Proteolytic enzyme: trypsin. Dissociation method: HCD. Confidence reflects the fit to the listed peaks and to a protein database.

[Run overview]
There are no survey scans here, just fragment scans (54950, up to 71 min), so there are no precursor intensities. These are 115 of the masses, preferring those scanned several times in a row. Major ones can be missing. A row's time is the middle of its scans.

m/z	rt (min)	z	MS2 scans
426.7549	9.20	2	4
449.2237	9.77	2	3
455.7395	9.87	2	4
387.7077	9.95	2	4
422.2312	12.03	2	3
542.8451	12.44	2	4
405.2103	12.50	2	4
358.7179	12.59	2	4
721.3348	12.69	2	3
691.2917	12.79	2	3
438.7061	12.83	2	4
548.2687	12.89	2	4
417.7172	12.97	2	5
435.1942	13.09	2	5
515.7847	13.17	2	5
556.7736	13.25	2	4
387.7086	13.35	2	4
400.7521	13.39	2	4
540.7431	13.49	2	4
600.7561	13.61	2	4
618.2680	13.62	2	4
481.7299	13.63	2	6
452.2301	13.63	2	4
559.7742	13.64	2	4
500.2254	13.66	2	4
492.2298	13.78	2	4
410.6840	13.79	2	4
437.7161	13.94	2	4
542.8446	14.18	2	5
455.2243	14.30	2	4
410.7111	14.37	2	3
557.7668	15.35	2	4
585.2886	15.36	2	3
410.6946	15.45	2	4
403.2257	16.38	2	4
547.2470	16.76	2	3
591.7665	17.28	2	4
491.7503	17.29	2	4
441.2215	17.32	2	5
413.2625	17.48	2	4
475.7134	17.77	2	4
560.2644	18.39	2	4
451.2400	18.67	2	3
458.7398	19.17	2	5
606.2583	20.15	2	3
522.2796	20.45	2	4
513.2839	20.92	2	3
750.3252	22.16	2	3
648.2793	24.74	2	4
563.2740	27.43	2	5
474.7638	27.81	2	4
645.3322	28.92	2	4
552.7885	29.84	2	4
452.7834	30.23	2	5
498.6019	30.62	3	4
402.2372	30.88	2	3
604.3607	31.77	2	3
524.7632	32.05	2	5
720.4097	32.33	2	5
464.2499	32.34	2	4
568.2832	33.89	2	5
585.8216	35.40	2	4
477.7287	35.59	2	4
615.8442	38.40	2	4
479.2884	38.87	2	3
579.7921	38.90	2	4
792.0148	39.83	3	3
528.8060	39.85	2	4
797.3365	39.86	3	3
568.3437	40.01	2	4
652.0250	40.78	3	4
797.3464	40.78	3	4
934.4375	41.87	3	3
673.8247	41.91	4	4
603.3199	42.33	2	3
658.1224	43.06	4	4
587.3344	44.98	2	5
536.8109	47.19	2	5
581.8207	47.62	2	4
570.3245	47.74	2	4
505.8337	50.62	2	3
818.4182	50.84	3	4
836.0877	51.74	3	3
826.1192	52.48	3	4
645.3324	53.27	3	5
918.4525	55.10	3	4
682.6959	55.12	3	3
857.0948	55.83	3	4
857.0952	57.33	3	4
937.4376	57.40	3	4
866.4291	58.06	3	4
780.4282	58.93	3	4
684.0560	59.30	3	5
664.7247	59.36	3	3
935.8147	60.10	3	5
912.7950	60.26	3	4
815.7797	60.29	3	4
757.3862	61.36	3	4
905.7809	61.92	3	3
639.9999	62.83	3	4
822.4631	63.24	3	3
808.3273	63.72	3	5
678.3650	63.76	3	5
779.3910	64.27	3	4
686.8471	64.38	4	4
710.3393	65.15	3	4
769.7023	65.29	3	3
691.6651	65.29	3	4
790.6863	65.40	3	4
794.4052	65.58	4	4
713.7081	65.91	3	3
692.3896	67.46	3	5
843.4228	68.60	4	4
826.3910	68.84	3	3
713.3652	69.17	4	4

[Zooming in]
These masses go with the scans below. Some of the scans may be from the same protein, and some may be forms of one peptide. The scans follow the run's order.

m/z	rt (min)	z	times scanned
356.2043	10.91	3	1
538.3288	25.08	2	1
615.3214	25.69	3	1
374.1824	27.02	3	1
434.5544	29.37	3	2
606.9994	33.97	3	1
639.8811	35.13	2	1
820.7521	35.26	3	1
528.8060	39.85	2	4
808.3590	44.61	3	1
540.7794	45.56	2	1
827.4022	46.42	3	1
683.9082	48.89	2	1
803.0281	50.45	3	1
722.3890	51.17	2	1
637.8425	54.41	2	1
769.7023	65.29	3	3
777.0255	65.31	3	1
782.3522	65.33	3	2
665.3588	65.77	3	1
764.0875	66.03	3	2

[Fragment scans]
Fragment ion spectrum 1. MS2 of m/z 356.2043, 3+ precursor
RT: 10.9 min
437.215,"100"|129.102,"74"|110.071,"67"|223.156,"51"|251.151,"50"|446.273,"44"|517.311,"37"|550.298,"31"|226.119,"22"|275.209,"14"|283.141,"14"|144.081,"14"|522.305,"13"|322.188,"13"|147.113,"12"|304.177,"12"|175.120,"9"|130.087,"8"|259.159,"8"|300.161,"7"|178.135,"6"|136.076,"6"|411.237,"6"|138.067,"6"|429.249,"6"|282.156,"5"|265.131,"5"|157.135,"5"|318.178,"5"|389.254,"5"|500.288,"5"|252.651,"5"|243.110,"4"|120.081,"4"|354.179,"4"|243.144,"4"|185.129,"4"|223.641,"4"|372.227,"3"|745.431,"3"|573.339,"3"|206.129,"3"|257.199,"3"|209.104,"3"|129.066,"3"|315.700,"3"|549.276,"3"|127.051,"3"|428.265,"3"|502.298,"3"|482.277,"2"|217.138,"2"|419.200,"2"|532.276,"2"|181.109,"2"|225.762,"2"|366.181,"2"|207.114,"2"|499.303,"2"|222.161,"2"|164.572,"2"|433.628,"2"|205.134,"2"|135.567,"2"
Candidate: HIADLAGNKK
Match confidence: near certain, 99%
Also possible: none close
Peak identities: 147.11: y1, 275.21: y2, 389.25: y3, 446.27: y4, 223.64: y4++, 517.31: y5, 259.16: y5++, 315.70: y6++, 251.15: b2, 322.19: b3, 437.22: b4, 550.30: b5, 129.10: y1-H2O, 130.09: y1-NH3, 257.20: y2-H2O, 372.23: y3-NH3, 428.27: y4-H2O, 429.25: y4-NH3, 500.29: y5-NH3, 304.18: b3-H2O, 419.20: b4-H2O, 223.16: a2, 522.31: a5, 129.07: AG internal, 157.14: IA-CO internal, 185.13: IA internal, 243.11: AGN internal, 243.14: NK internal, 110.07: H immonium

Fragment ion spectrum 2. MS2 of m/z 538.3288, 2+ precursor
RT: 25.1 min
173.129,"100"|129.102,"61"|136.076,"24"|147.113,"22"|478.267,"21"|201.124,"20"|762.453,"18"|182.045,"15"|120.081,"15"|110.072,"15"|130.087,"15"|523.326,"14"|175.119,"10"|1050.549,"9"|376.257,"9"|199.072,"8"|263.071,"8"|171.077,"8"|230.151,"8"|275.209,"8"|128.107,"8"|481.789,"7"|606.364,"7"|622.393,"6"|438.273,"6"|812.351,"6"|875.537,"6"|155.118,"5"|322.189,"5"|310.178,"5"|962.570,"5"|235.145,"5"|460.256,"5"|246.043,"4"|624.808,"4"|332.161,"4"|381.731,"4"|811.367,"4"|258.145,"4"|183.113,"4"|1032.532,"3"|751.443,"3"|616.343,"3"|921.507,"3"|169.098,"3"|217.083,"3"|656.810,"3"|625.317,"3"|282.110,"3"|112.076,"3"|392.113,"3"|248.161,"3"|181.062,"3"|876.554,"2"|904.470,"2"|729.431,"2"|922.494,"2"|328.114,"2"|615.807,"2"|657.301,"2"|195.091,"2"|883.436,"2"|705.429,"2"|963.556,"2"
Candidate: LSLGVKPAYK
Match confidence: near certain, 99%
Also possible: none close
Peak identities: 147.11: y1, 310.18: y2, 478.27: y4, 606.36: y5, 705.43: y6, 762.45: y7, 381.73: y7++, 875.54: y8, 438.27: y8++, 962.57: y9, 481.79: y9++, 201.12: b2, 129.10: y1-H2O, 130.09: y1-NH3, 460.26: y4-H2O, 183.11: b2-H2O, 173.13: a2, 169.10: PA internal, 258.15: SLG internal, 332.16: PAY internal, 136.08: Y immonium

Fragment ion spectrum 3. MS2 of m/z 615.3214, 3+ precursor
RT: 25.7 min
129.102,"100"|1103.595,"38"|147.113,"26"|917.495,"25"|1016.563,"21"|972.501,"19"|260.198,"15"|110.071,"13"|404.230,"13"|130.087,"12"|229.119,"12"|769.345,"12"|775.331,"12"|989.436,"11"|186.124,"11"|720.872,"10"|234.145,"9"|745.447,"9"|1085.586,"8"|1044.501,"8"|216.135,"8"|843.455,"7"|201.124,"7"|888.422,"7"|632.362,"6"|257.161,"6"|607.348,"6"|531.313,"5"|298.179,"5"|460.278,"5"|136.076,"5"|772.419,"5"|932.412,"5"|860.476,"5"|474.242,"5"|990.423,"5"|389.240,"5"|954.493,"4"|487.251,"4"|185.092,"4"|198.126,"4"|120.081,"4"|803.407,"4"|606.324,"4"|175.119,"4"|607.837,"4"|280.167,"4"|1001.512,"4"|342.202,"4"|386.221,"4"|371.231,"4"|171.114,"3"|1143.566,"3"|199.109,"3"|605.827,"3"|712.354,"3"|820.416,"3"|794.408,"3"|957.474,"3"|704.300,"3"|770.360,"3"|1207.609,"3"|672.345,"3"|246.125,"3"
Candidate: AGKFPSLVSHQESLESK
Match confidence: near certain, 99%
Also possible: none close
Peak identities: 147.11: y1, 234.15: y2, 820.42: y7, 957.47: y8, 1044.50: y9, 1143.57: y10, 672.35: y12++, 720.87: y13++, 794.41: y14++, 257.16: b3, 404.23: b4, 129.10: y1-H2O, 130.09: y1-NH3, 216.14: y2-H2O, 712.35: y13-NH3++, 120.08: b3-H2O++, 386.22: b4-H2O, 342.20: b7-H2O++, 280.17: PSL-H2O internal, 298.18: PSL internal, 110.07: H immonium

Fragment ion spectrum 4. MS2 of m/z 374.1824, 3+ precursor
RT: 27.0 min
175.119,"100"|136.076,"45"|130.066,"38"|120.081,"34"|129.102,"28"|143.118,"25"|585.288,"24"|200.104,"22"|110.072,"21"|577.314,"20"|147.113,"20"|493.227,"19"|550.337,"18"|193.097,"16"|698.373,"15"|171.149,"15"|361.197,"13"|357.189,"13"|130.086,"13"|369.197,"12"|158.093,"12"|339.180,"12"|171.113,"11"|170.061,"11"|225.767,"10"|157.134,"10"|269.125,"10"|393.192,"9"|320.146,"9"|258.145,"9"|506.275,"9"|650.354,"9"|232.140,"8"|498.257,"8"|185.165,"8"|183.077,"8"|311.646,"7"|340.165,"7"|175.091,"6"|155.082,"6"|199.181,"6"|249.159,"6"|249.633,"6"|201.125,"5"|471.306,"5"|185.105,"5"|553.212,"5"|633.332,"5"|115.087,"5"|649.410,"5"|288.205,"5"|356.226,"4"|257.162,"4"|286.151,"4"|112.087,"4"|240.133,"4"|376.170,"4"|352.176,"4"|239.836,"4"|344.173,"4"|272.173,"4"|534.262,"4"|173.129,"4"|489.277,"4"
Candidate: MAGYLSHWR
Match confidence: near certain, 98%
Also possible: none close
Peak identities: 175.12: y1, 361.20: y2, 498.26: y3, 249.63: y3++, 585.29: y4, 698.37: y5, 158.09: y1-NH3, 344.17: y2-NH3, 175.09: a2, 110.07: H immonium, 112.09: R-NH3 immonium, 136.08: Y immonium

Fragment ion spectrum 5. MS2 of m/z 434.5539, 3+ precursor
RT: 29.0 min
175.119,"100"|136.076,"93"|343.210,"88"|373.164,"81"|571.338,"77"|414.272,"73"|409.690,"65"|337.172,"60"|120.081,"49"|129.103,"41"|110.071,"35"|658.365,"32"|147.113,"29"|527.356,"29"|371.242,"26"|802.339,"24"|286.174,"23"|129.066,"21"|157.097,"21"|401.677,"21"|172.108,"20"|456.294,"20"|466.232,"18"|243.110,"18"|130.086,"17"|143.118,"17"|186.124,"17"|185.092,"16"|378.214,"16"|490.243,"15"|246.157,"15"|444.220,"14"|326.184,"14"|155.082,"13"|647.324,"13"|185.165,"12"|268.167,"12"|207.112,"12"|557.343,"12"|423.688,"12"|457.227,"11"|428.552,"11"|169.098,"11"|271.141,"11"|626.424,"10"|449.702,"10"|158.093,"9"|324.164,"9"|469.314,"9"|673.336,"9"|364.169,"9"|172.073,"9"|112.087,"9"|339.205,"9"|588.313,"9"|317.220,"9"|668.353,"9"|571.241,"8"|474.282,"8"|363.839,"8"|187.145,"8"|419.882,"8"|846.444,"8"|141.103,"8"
Candidate: VLHELDTLPAR plus a calcium ion in place of two protons (+37.947 Da), site not determined
Match confidence: very likely, 90%
Also possible: none close
Peak identities: 175.12: y1, 246.16: y2, 343.21: y3, 172.11: y3++, 456.29: y4, 557.34: y5, 363.84: y9+++, 373.16: b6++, 423.69: b7++, 158.09: y1-NH3, 326.18: y3-NH3, 185.17: a2, 428.55: precursor-H2O+++, 110.07: H immonium, 112.09: R-NH3 immonium

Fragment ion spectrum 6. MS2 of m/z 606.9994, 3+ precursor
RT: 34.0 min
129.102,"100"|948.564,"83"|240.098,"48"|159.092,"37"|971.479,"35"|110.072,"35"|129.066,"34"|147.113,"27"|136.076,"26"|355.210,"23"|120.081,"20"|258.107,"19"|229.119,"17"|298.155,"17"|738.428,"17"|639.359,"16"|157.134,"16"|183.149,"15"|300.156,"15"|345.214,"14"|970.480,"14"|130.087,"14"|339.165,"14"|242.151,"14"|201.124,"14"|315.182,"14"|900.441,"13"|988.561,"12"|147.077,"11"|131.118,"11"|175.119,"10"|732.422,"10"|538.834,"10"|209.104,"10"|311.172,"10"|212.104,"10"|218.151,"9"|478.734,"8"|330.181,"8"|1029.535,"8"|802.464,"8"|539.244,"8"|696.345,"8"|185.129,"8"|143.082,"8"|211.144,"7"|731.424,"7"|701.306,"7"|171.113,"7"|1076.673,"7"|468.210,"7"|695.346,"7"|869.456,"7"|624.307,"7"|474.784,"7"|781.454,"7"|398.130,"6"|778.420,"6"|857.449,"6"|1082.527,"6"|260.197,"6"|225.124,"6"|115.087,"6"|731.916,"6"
Candidate: EQVEAWKPIVNAVHAK
Match confidence: near certain, 99%
Also possible: none close
Peak identities: 147.11: y1, 218.15: y2, 355.21: y3, 639.36: y6, 738.43: y7, 948.56: y9, 474.78: y9++, 1076.67: y10, 538.83: y10++, 731.92: y13++, 781.45: y14++, 258.11: b2, 129.10: y1-H2O, 130.09: y1-NH3, 201.12: y2-NH3, 240.10: b2-H2O, 339.17: b3-H2O, 468.21: b4-H2O, 539.24: b5-H2O, 171.11: AV internal, 183.15: PI-CO internal, 209.10: HA internal, 211.14: PI internal, 229.12: VE internal, 300.16: VEA internal, 315.18: WK internal, 110.07: H immonium, 159.09: W immonium, 732.42: y13++ isotope

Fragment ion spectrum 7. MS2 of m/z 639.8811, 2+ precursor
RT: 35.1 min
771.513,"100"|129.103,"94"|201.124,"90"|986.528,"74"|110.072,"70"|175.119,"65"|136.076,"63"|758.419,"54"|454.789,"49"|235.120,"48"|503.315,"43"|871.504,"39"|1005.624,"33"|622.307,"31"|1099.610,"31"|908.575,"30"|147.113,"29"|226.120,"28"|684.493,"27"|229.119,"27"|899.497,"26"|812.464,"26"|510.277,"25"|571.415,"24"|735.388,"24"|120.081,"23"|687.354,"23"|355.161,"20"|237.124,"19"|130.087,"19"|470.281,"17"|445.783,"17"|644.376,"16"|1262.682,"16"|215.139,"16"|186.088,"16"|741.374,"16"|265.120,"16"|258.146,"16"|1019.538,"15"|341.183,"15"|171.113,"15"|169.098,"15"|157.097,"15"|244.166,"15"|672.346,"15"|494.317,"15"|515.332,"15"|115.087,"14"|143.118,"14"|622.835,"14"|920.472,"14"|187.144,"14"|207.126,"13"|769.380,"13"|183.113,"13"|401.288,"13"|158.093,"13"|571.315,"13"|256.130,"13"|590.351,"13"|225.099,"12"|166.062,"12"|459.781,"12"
Candidate: VSSPHSLGILLR
Match confidence: very likely, 90%
Also possible: none close
Peak identities: 175.12: y1, 401.29: y3, 771.51: y7, 908.58: y8, 454.79: y8++, 1005.62: y9, 503.32: y9++, 590.35: y11++, 158.09: y1-NH3, 445.78: y8-H2O++, 169.10: b2-H2O, 256.13: b3-H2O, 258.15: SLG internal, 110.07: H immonium
Looks chimeric with: IGQTGVTYISSGALTHSVK [z=3] - 147.11: y1, 171.11: b2, 812.46: y8, 899.50: y9, 986.53: y10, 1099.61: y11, 1262.68: y12

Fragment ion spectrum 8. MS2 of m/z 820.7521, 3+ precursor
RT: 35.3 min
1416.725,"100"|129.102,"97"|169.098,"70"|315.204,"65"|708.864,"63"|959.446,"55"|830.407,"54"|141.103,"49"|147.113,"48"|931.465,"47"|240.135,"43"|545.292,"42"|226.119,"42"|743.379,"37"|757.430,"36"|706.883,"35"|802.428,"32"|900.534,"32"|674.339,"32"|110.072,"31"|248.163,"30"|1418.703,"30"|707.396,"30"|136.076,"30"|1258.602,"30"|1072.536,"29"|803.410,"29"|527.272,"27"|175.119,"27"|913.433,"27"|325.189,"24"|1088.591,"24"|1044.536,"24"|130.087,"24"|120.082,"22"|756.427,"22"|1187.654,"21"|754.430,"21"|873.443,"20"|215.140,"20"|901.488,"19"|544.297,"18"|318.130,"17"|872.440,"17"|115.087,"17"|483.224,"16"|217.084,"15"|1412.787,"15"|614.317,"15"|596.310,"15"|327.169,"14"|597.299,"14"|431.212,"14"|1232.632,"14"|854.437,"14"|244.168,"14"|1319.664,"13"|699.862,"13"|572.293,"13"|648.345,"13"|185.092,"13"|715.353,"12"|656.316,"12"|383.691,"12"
Candidate: PAASSSITSEIPSTSLEKEPAETK
Match confidence: toss-up, 50%
Also possible: PAASSSITSEIPSTSIEKEPAETK, toss-up, 50%
Peak identities (first sequence): 147.11: y1, 248.16: y2, 545.29: y5, 674.34: y6, 802.43: y7, 931.47: y8, 1232.63: y11, 1319.66: y12, 1416.73: y13, 708.86: y13++, 873.44: y16++, 169.10: b2, 240.14: b3, 327.17: b4, 614.32: b7, 715.35: b8, 1044.54: b11, 129.10: y1-H2O, 130.09: y1-NH3, 431.21: y4-NH3, 527.27: y5-H2O, 656.32: y6-H2O, 699.86: y13-H2O++, 483.22: b6-H2O, 596.31: b7-H2O, 913.43: b10-H2O, 141.10: a2, 185.09: PS internal, 215.14: IT internal, 217.08: SE internal, 318.13: TSE internal

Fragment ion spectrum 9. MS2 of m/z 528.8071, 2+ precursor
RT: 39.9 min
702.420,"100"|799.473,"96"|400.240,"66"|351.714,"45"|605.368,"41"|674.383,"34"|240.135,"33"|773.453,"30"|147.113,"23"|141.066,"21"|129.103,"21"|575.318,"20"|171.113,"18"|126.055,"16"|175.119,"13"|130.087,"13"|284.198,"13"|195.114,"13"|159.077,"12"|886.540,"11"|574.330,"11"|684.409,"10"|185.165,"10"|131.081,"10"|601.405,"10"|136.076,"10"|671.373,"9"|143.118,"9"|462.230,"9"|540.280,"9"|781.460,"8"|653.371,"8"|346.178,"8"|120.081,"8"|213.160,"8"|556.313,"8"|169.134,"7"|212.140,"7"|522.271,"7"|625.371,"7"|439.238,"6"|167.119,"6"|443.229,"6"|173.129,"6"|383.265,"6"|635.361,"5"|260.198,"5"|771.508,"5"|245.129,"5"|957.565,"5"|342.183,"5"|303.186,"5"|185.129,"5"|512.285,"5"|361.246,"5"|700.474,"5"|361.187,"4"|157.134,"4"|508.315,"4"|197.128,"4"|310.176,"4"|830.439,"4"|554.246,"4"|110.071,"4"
Candidate: GTVPPPFTLK
Match confidence: near certain, 99%
Also possible: none close
Peak identities: 147.11: y1, 260.20: y2, 361.25: y3, 508.32: y4, 605.37: y5, 303.19: y5++, 702.42: y6, 351.71: y6++, 799.47: y7, 400.24: y7++, 159.08: b2, 129.10: y1-H2O, 130.09: y1-NH3, 684.41: y6-H2O, 781.46: y7-H2O, 141.07: b2-H2O, 240.14: b3-H2O, 131.08: a2, 167.12: PP-CO internal, 169.13: VP-CO internal, 195.11: PP internal, 197.13: VP internal, 245.13: PF internal, 342.18: PPF internal, 346.18: PFT internal, 439.24: PPPF internal, 443.23: PPFT internal, 540.28: PPPFT internal, 556.31: PPFTL internal, 653.37: PPPFTL internal, 120.08: F immonium

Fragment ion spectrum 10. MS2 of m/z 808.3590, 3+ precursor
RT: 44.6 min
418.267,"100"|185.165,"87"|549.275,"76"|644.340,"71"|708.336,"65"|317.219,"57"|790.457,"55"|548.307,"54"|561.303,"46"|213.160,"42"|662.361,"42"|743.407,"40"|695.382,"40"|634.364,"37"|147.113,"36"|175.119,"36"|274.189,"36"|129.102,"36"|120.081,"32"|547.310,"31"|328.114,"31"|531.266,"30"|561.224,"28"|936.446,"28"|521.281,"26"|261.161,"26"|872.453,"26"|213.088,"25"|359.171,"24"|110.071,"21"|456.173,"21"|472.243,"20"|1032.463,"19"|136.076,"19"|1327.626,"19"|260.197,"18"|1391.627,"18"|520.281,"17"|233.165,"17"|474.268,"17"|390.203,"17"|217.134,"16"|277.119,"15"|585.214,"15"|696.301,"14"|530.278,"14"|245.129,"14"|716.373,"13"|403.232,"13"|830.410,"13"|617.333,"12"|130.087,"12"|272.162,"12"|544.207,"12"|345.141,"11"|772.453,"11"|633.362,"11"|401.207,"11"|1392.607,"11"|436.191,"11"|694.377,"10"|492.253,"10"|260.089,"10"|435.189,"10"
Candidate: VISGDPFNSDPDDQEVM(+15.99)SAEVR
Match confidence: near certain, 99%
Also possible: none close
Peak identities: 175.12: y1, 274.19: y2, 403.23: y3, 474.27: y4, 561.30: y5, 708.34: y6, 936.45: y8, 1391.63: y12, 696.30: y12++, 213.16: b2, 472.24: b5, 716.37: b7, 830.41: b8, 1032.46: b10, 644.34: y6-CH4SO, 743.41: y7-CH4SO, 872.45: y8-CH4SO, 1327.63: y12-CH4SO, 185.17: a2, 260.09: SGD internal, 328.11: DPD internal, 359.17: PFN internal, 456.17: PDDQ internal, 585.21: PDDQE internal, 120.08: F immonium

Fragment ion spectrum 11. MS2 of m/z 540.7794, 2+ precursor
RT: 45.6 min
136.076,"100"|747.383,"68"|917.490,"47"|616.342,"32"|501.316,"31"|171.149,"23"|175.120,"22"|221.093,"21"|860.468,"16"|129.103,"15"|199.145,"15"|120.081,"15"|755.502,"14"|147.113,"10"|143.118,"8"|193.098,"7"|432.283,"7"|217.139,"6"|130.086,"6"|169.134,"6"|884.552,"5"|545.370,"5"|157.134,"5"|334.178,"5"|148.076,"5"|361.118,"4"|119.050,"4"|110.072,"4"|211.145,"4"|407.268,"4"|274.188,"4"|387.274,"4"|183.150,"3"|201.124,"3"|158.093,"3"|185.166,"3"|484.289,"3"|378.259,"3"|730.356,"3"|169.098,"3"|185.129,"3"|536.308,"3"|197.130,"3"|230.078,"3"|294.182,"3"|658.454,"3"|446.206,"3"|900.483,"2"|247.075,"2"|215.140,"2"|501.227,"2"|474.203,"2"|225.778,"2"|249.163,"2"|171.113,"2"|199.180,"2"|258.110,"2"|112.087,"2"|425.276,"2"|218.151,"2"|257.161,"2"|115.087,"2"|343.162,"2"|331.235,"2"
Candidate: YGIMDNLVR
Match confidence: near certain, 99%
Also possible: none close
Peak identities: 175.12: y1, 274.19: y2, 387.27: y3, 501.32: y4, 616.34: y5, 747.38: y6, 860.47: y7, 917.49: y8, 221.09: b2, 334.18: b3, 158.09: y1-NH3, 257.16: y2-NH3, 484.29: y4-NH3, 730.36: y6-NH3, 193.10: a2, 143.12: GI-CO internal, 171.11: GI internal, 230.08: DN internal, 247.08: MD internal, 343.16: DNL internal, 361.12: MDN internal, 474.20: IMDN internal, 112.09: R-NH3 immonium, 136.08: Y immonium

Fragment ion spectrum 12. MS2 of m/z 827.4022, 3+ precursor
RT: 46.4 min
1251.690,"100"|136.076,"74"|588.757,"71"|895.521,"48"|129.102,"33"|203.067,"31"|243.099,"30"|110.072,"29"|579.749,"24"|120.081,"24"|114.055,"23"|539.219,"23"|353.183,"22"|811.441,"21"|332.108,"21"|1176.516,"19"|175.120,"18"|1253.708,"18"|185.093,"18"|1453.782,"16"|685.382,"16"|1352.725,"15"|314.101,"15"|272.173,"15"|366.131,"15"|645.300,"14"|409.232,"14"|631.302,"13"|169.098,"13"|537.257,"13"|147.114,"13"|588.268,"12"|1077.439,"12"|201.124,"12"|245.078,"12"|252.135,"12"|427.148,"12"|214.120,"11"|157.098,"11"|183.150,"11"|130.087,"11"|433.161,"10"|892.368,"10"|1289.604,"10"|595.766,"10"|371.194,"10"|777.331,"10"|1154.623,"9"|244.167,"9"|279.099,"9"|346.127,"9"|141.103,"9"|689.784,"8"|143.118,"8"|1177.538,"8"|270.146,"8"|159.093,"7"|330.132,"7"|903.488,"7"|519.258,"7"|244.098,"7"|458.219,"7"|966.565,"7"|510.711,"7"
Candidate: (+42.01)-AESDETPSPATTPSTAPIYIHPR
Match confidence: near certain, 99%
Also possible: none close
Peak identities: 175.12: y1, 272.17: y2, 409.23: y3, 685.38: y5, 895.52: y7, 966.57: y8, 1154.62: y10, 1251.69: y11, 1352.73: y12, 1453.78: y13, 811.44: y15++, 903.49: y17++, 114.06: b1, 243.10: b2, 330.13: b3, 427.15: b4-H2O, 141.10: PA-CO internal, 157.10: PS-CO internal, 169.10: PA internal, 185.09: PS internal, 203.07: SD internal, 245.08: DE internal, 252.14: PAT-H2O internal, 270.15: PAT internal, 314.10: ESD-H2O internal, 332.11: ESD internal, 346.13: DET internal, 353.18: PSPA internal, 371.19: PATT internal, 433.16: SDET internal, 110.07: H immonium, 136.08: Y immonium

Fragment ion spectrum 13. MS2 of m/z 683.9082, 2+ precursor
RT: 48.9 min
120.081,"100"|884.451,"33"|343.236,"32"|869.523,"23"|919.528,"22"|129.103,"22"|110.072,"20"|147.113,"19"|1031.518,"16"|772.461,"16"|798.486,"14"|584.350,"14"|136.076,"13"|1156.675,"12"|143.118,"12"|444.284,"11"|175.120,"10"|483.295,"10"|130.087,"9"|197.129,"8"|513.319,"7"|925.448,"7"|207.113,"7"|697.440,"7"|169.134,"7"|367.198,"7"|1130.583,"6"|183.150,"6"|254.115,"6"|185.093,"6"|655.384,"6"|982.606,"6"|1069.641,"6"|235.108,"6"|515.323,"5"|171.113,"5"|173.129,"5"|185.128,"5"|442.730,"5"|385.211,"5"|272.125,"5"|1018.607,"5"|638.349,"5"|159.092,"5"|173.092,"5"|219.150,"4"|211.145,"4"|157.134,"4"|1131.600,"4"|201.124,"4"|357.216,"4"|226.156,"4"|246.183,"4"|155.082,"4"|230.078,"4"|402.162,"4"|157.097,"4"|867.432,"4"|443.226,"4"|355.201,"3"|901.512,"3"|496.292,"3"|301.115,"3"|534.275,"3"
Candidate: IPSSIATLAPQLR
Match confidence: near certain, 99%
Also possible: none close
Peak identities: 175.12: y1, 513.32: y4, 584.35: y5, 697.44: y6, 798.49: y7, 869.52: y8, 982.61: y9, 1069.64: y10, 1156.68: y11, 211.15: b2, 385.21: b4, 496.29: y4-NH3, 483.30: y9-NH3++, 367.20: b4-H2O, 183.15: a2, 357.22: a4, 254.12: PSS-H2O internal, 272.13: PSS internal
Looks chimeric with: KPSAVTANDFVFSGLATPVK [z=3] - 147.11: y1, 226.16: b2, 246.18: y2, 343.24: y3, 444.28: y4, 515.32: y5, 655.38: b7, 772.46: y8, 884.45: b9, 919.53: y9, 1031.52: b10, 1130.58: b11

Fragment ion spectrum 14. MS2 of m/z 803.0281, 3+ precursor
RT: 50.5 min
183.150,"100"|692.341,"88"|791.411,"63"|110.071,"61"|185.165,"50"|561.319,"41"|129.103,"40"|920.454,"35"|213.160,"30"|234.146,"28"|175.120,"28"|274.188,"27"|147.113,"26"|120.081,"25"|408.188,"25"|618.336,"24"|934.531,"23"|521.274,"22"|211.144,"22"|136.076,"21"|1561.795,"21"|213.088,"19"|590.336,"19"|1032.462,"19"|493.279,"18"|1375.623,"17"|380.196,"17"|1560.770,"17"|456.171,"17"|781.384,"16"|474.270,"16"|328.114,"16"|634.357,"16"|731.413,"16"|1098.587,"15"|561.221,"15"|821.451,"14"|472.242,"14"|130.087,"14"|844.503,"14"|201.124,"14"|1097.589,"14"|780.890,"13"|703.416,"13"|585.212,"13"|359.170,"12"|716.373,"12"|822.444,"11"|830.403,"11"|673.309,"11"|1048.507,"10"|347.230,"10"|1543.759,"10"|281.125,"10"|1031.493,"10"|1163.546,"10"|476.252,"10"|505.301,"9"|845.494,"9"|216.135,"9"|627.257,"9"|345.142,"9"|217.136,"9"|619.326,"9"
Compared with scan 10, this peptide measures about 15.99 Da lighter. The peaks in common include that scan's b2, b5, b7, b8, b10, y1, y2 and y4. Shifted by that mass: that scan's y6 to 692.34, y8 to 920.45, y12 to 1375.62.
Candidate: VISGDPFNSDPDDQEVMSAEVR
Match confidence: near certain, 99%
Also possible: none close
Peak identities: 175.12: y1, 274.19: y2, 474.27: y4, 692.34: y6, 791.41: y7, 920.45: y8, 1048.51: y9, 1163.55: y10, 1375.62: y12, 213.16: b2, 472.24: b5, 716.37: b7, 830.40: b8, 1032.46: b10, 1031.49: y9-NH3, 185.17: a2, 328.11: DPD internal, 359.17: PFN internal, 456.17: PDDQ internal, 120.08: F immonium

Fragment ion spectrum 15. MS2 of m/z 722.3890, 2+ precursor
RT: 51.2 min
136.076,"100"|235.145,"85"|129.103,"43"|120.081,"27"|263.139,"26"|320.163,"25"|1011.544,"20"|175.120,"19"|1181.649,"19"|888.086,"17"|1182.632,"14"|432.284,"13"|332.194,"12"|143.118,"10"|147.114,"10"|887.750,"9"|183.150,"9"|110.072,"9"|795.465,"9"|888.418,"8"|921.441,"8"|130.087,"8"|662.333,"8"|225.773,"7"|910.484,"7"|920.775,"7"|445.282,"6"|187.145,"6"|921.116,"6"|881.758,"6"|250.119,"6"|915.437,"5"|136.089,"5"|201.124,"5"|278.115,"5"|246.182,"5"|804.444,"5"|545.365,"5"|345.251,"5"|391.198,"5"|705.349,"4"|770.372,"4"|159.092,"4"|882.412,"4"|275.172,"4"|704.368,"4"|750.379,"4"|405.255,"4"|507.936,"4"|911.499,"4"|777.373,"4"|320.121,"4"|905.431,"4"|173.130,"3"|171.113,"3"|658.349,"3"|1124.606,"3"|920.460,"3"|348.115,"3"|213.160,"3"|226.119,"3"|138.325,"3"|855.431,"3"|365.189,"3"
Candidate: YVGLTDSYLSVVK
Match confidence: near certain, 99%
Also possible: none close
Peak identities: 147.11: y1, 246.18: y2, 345.25: y3, 432.28: y4, 545.37: y5, 795.47: y7, 910.48: y8, 1011.54: y9, 1124.61: y10, 1181.65: y11, 263.14: b2, 320.16: b3, 129.10: y1-H2O, 130.09: y1-NH3, 235.15: a2, 143.12: GL-CO internal, 171.11: GL internal, 173.13: LS-CO internal, 201.12: LS internal, 136.08: Y immonium

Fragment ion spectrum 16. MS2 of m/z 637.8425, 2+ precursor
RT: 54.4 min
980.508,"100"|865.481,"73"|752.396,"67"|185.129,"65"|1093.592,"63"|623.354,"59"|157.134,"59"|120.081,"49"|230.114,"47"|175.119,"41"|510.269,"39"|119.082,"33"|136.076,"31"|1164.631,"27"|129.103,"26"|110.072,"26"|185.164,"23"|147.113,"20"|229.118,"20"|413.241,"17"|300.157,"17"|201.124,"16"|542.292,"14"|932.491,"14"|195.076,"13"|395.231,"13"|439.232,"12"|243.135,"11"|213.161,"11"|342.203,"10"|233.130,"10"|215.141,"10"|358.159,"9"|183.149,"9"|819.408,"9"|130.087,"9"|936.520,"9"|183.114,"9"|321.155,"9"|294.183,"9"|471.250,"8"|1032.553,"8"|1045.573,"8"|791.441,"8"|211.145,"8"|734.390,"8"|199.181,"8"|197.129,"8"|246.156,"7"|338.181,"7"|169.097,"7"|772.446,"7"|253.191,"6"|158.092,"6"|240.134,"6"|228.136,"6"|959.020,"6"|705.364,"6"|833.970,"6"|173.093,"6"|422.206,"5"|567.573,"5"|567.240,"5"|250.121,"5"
Candidate: TQILNYFTFK
Match confidence: near certain, 99%
Also possible: none close
Peak identities: 147.11: y1, 294.18: y2, 395.23: y3, 705.36: y5, 819.41: y6, 932.49: y7, 1045.57: y8, 230.11: b2, 129.10: y1-H2O, 130.09: y1-NH3, 120.08: F immonium, 136.08: Y immonium

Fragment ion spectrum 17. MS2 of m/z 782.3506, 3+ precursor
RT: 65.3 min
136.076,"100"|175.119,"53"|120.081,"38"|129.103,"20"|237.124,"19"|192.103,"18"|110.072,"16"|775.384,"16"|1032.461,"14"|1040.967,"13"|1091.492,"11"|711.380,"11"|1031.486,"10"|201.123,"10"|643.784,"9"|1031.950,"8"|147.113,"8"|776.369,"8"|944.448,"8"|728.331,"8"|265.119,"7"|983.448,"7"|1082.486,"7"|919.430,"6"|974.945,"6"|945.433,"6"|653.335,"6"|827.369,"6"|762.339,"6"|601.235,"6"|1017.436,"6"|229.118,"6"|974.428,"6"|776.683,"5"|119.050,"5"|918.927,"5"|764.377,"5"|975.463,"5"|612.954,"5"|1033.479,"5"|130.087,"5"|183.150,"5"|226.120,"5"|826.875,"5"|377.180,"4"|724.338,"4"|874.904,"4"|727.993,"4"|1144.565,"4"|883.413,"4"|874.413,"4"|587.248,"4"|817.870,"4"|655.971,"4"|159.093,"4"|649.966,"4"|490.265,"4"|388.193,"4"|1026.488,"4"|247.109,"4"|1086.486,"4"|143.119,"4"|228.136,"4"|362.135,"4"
Candidate: YTDEALEAAAQLSYQYISDR, carrying a potassium ion in place of a proton (+37.956 Da) at an undetermined site
Match confidence: very likely, 90%
Also possible: none close
Peak identities: 175.12: y1, 377.18: y3, 490.27: y4, 653.34: y5, 944.45: y7, 1031.49: y8, 1144.57: y9, 826.88: y14++, 883.41: y15++, 918.93: y16++, 983.45: y17++, 655.97: y17+++, 1040.97: y18++, 1091.49: y19++, 727.99: y19+++, 265.12: b2, 817.87: y14-H2O++, 874.41: y15-H2O++, 874.90: y15-NH3++, 974.95: y17-NH3++, 1031.95: y18-H2O++, 1032.46: y18-NH3++, 1082.49: y19-H2O++, 247.11: b2-H2O, 362.14: b3-H2O, 237.12: a2, 776.68: precursor-NH3+++, 201.12: LS internal, 136.08: Y immonium, 728.33: y19+++ isotope, 919.43: y16++ isotope

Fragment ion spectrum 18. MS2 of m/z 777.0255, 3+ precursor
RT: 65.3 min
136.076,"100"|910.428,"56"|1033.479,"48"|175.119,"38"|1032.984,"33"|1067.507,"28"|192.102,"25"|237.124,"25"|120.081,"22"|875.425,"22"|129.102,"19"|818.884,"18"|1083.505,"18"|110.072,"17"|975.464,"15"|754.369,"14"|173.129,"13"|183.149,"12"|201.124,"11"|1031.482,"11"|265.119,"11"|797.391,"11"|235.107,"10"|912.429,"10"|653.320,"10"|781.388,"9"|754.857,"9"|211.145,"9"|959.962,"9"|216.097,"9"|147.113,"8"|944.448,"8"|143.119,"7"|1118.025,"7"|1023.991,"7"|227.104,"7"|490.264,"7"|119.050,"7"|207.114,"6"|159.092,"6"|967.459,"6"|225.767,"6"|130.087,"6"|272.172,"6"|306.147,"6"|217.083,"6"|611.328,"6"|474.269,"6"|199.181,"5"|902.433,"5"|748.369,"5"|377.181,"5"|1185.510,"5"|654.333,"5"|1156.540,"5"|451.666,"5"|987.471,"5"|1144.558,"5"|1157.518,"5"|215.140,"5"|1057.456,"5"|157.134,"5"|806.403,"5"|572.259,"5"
Compared with scan 17, this peptide measures about 15.98 Da lighter. Recurring here: scan 17's b2, y1, y3, y4, y5, y7, y8 and y9. Moved by the same mass, divided by the ion's charge: scan 17's y14++ to 818.88, y15++ to 875.43, y17++ to 975.46, y18++ to 1032.98, y19++ to 1083.51.
Candidate: YTDEALEAAAQLSYQYISDR + a sodium ion in place of a proton (+21.982 Da) (site open)
Match confidence: very likely, 90%
Also possible: none close
Peak identities: 175.12: y1, 377.18: y3, 490.26: y4, 653.32: y5, 781.39: y6, 944.45: y7, 1031.48: y8, 1144.56: y9, 818.88: y14++, 875.43: y15++, 975.46: y17++, 1032.98: y18++, 1083.51: y19++, 265.12: b2, 1057.46: b10, 1185.51: b11, 902.43: y16-NH3++, 237.12: a2, 1157.52: a11, 173.13: LS-CO internal, 201.12: LS internal, 217.08: TD internal, 136.08: Y immonium, 1033.48: y18++ isotope

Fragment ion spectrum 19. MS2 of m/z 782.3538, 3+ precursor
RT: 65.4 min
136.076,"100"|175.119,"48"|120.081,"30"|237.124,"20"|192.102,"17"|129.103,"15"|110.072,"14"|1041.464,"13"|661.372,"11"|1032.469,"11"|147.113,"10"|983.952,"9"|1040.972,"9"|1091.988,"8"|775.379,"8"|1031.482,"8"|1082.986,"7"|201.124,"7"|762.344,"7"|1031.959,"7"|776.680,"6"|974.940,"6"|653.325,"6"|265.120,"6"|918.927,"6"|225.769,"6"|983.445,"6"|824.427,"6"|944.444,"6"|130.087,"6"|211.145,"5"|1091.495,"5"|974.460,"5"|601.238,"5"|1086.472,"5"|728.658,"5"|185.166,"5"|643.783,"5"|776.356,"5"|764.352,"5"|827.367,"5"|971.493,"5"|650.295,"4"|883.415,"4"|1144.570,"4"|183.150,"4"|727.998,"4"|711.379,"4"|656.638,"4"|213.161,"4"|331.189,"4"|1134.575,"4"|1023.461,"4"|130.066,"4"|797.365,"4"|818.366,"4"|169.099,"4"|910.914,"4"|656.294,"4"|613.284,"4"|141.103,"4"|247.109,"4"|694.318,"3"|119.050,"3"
The same precursor as scan 17 and at about the same time. Shared peaks include that scan's y8, y9, y15++, y16++, y17++, y18++, y19++ and y19+++.
Candidate: YTDEALEAAAQLSYQYISDR with a potassium ion in place of a proton (+37.956 Da); the site is not settled
Match confidence: very likely, 90%
Also possible: none close
Peak identities: 175.12: y1, 653.33: y5, 944.44: y7, 1031.48: y8, 1144.57: y9, 883.42: y15++, 918.93: y16++, 983.45: y17++, 1040.97: y18++, 694.32: y18+++, 1091.50: y19++, 728.00: y19+++, 265.12: b2, 764.35: y6-NH3, 818.37: y14-NH3++, 974.46: y17-H2O++, 974.94: y17-NH3++, 1031.96: y18-H2O++, 1032.47: y18-NH3++, 1082.99: y19-NH3++, 247.11: b2-H2O, 237.12: a2, 776.36: precursor-H2O+++, 776.68: precursor-NH3+++, 201.12: LS internal, 136.08: Y immonium, 983.95: y17++ isotope, 1041.46: y18++ isotope, 1091.99: y19++ isotope

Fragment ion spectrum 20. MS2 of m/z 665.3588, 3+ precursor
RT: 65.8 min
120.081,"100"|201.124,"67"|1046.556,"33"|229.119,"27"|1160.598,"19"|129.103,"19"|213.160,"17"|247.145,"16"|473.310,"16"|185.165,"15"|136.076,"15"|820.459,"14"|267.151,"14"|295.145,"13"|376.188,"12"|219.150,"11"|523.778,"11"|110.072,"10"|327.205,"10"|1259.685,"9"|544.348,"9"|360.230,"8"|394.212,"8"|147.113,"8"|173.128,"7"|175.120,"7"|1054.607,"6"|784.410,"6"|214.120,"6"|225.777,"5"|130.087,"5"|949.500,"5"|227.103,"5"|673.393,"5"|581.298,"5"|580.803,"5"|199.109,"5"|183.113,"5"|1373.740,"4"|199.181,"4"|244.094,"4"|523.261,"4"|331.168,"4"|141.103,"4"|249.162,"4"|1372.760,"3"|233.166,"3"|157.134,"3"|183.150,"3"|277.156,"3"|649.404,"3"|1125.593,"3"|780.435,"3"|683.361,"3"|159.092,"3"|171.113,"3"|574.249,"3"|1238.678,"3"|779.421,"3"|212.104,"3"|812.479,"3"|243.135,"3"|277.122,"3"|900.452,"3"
Candidate: DLFFVLVNPEFEAPTKK
Match confidence: near certain, 99%
Also possible: none close
Peak identities: 147.11: y1, 473.31: y4, 544.35: y5, 673.39: y6, 820.46: y7, 949.50: y8, 1046.56: y9, 523.78: y9++, 1160.60: y10, 580.80: y10++, 1372.76: y12, 229.12: b2, 376.19: b3, 523.26: b4, 129.10: y1-H2O, 130.09: y1-NH3, 201.12: a2, 171.11: PT-CO internal, 185.17: VL-CO internal, 199.11: PT internal, 212.10: NP internal, 213.16: VL internal, 214.12: VN internal, 219.15: FV-CO internal, 227.10: PE internal, 247.15: FV internal, 267.15: FF-CO internal, 295.15: FF internal, 327.21: LVN internal, 360.23: FVL internal, 394.21: FFV internal, 574.25: PEFEA internal, 120.08: F immonium

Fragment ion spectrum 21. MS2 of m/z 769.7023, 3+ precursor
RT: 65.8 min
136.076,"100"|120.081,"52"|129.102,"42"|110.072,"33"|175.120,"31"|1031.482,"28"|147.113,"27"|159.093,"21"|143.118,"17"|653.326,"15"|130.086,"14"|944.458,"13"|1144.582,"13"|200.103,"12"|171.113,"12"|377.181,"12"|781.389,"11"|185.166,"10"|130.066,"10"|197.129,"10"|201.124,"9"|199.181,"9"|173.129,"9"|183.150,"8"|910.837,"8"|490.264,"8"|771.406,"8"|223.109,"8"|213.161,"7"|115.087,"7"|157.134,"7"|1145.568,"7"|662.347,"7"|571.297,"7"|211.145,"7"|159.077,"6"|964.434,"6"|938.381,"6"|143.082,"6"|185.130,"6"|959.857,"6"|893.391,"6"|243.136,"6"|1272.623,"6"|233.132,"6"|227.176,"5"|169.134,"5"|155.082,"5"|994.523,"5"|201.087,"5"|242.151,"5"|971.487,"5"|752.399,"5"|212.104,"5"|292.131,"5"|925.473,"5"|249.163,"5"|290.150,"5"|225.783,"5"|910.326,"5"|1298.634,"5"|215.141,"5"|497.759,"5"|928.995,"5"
Relative to scan 18, the neutral mass is about 21.97 Da lighter. Shared peaks include that scan's y1, y3, y4, y5, y6, y7, y8 and y9.
Candidate: YTDEALEAAAQLSYQYISDR
Match confidence: very likely, 90%
Also possible: none close
Peak identities: 175.12: y1, 290.15: y2, 377.18: y3, 490.26: y4, 653.33: y5, 781.39: y6, 944.46: y7, 1031.48: y8, 1144.58: y9, 1272.62: y10, 893.39: b8, 964.43: b9, 136.08: Y immonium

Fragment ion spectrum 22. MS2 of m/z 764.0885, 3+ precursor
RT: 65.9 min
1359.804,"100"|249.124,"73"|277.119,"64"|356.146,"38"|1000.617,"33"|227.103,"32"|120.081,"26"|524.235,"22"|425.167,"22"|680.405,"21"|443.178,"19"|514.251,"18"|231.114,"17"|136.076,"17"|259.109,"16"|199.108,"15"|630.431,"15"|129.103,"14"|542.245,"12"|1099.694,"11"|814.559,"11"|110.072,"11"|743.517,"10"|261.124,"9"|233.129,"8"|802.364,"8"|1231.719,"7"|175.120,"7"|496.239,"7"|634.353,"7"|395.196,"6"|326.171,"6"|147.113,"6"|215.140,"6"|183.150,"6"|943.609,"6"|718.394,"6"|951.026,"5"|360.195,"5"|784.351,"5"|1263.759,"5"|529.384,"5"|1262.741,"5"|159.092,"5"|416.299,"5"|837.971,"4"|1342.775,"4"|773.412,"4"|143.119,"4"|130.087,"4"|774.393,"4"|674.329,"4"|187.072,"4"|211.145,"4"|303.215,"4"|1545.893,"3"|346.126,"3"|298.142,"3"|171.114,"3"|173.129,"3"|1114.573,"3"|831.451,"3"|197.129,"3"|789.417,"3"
Candidate: EFIPEESVPYVGEALTILRK
Match confidence: very likely, 90%
Also possible: none close
Peak identities: 147.11: y1, 303.22: y2, 416.30: y3, 529.38: y4, 630.43: y5, 743.52: y6, 814.56: y7, 1000.62: y9, 1099.69: y10, 1262.74: y11, 1359.80: y12, 680.41: y12++, 1545.89: y14, 837.97: y15++, 951.03: y17++, 634.35: y17+++, 277.12: b2, 129.10: y1-H2O, 130.09: y1-NH3, 1342.78: y12-NH3, 259.11: b2-H2O, 249.12: a2, 183.15: IP-CO internal, 187.07: GE internal, 197.13: VP internal, 199.11: PE-CO internal, 211.15: IP internal, 215.14: LT internal, 227.10: PE internal, 233.13: PY-CO internal, 261.12: PY internal, 346.13: EES internal, 356.15: PEE internal, 360.20: VPY internal, 443.18: PEES internal, 542.25: PEESV internal, 120.08: F immonium, 136.08: Y immonium

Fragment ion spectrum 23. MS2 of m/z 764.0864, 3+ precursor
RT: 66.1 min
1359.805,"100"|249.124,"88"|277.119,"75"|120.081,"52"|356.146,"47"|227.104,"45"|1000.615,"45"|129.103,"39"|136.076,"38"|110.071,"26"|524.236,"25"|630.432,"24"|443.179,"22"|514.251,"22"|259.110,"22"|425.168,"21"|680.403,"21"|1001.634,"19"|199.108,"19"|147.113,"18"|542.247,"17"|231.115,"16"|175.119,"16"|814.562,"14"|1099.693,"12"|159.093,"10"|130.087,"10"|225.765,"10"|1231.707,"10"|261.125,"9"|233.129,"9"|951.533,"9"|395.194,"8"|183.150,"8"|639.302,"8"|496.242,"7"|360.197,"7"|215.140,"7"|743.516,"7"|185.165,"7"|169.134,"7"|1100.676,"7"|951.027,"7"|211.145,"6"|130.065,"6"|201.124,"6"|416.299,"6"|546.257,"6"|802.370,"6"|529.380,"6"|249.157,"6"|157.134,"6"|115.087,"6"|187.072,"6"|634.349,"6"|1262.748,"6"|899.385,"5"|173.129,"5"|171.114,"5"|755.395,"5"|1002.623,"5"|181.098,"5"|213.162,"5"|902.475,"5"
The same precursor as scan 22 and at about the same time. The peaks in common include that scan's y6, y9, y10, y11, y12, y12++, y17++ and y17+++.
Candidate: EFIPEESVPYVGEALTILRK
Match confidence: near certain, 99%
Also possible: none close
Peak identities: 147.11: y1, 416.30: y3, 529.38: y4, 630.43: y5, 743.52: y6, 1000.62: y9, 1099.69: y10, 1262.75: y11, 1359.81: y12, 680.40: y12++, 951.03: y17++, 634.35: y17+++, 277.12: b2, 129.10: y1-H2O, 130.09: y1-NH3, 259.11: b2-H2O, 249.12: a2, 183.15: IP-CO internal, 187.07: GE internal, 199.11: PE-CO internal, 211.15: IP internal, 215.14: LT internal, 227.10: PE internal, 233.13: PY-CO internal, 261.13: PY internal, 356.15: PEE internal, 443.18: PEES internal, 542.25: PEESV internal, 546.26: PYVGE internal, 639.30: PEESVP internal, 120.08: F immonium, 136.08: Y immonium, 951.53: y17++ isotope

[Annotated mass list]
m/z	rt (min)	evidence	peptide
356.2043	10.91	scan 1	HIADLAGNKK
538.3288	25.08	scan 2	LSLGVKPAYK
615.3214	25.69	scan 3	AGKFPSLVSHQESLESK
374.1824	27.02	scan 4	MAGYLSHWR
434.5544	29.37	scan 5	VLHELDTLPAR with a calcium ion in place of two protons (+37.947 Da) (unlocalised)
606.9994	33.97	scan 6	EQVEAWKPIVNAVHAK
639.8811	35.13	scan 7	VSSPHSLGILLR
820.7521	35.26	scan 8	PAASSSITSEIPSTSLEKEPAETK (I or L uncertain)
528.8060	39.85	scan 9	GTVPPPFTLK
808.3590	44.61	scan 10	VISGDPFNSDPDDQEVM(+15.99)SAEVR
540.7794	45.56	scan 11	YGIMDNLVR
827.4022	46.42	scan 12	(+42.01)-AESDETPSPATTPSTAPIYIHPR
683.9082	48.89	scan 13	IPSSIATLAPQLR
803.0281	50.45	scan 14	VISGDPFNSDPDDQEVMSAEVR
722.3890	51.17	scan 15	YVGLTDSYLSVVK
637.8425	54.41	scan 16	TQILNYFTFK
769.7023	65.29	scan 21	YTDEALEAAAQLSYQYISDR
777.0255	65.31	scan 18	YTDEALEAAAQLSYQYISDR with a sodium ion in place of a proton (+21.982 Da) (unlocalised)
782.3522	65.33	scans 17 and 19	YTDEALEAAAQLSYQYISDR and a potassium ion in place of a proton (+37.956 Da), position not fixed by the fragments
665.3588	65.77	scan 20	DLFFVLVNPEFEAPTKK
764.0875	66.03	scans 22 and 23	EFIPEESVPYVGEALTILRK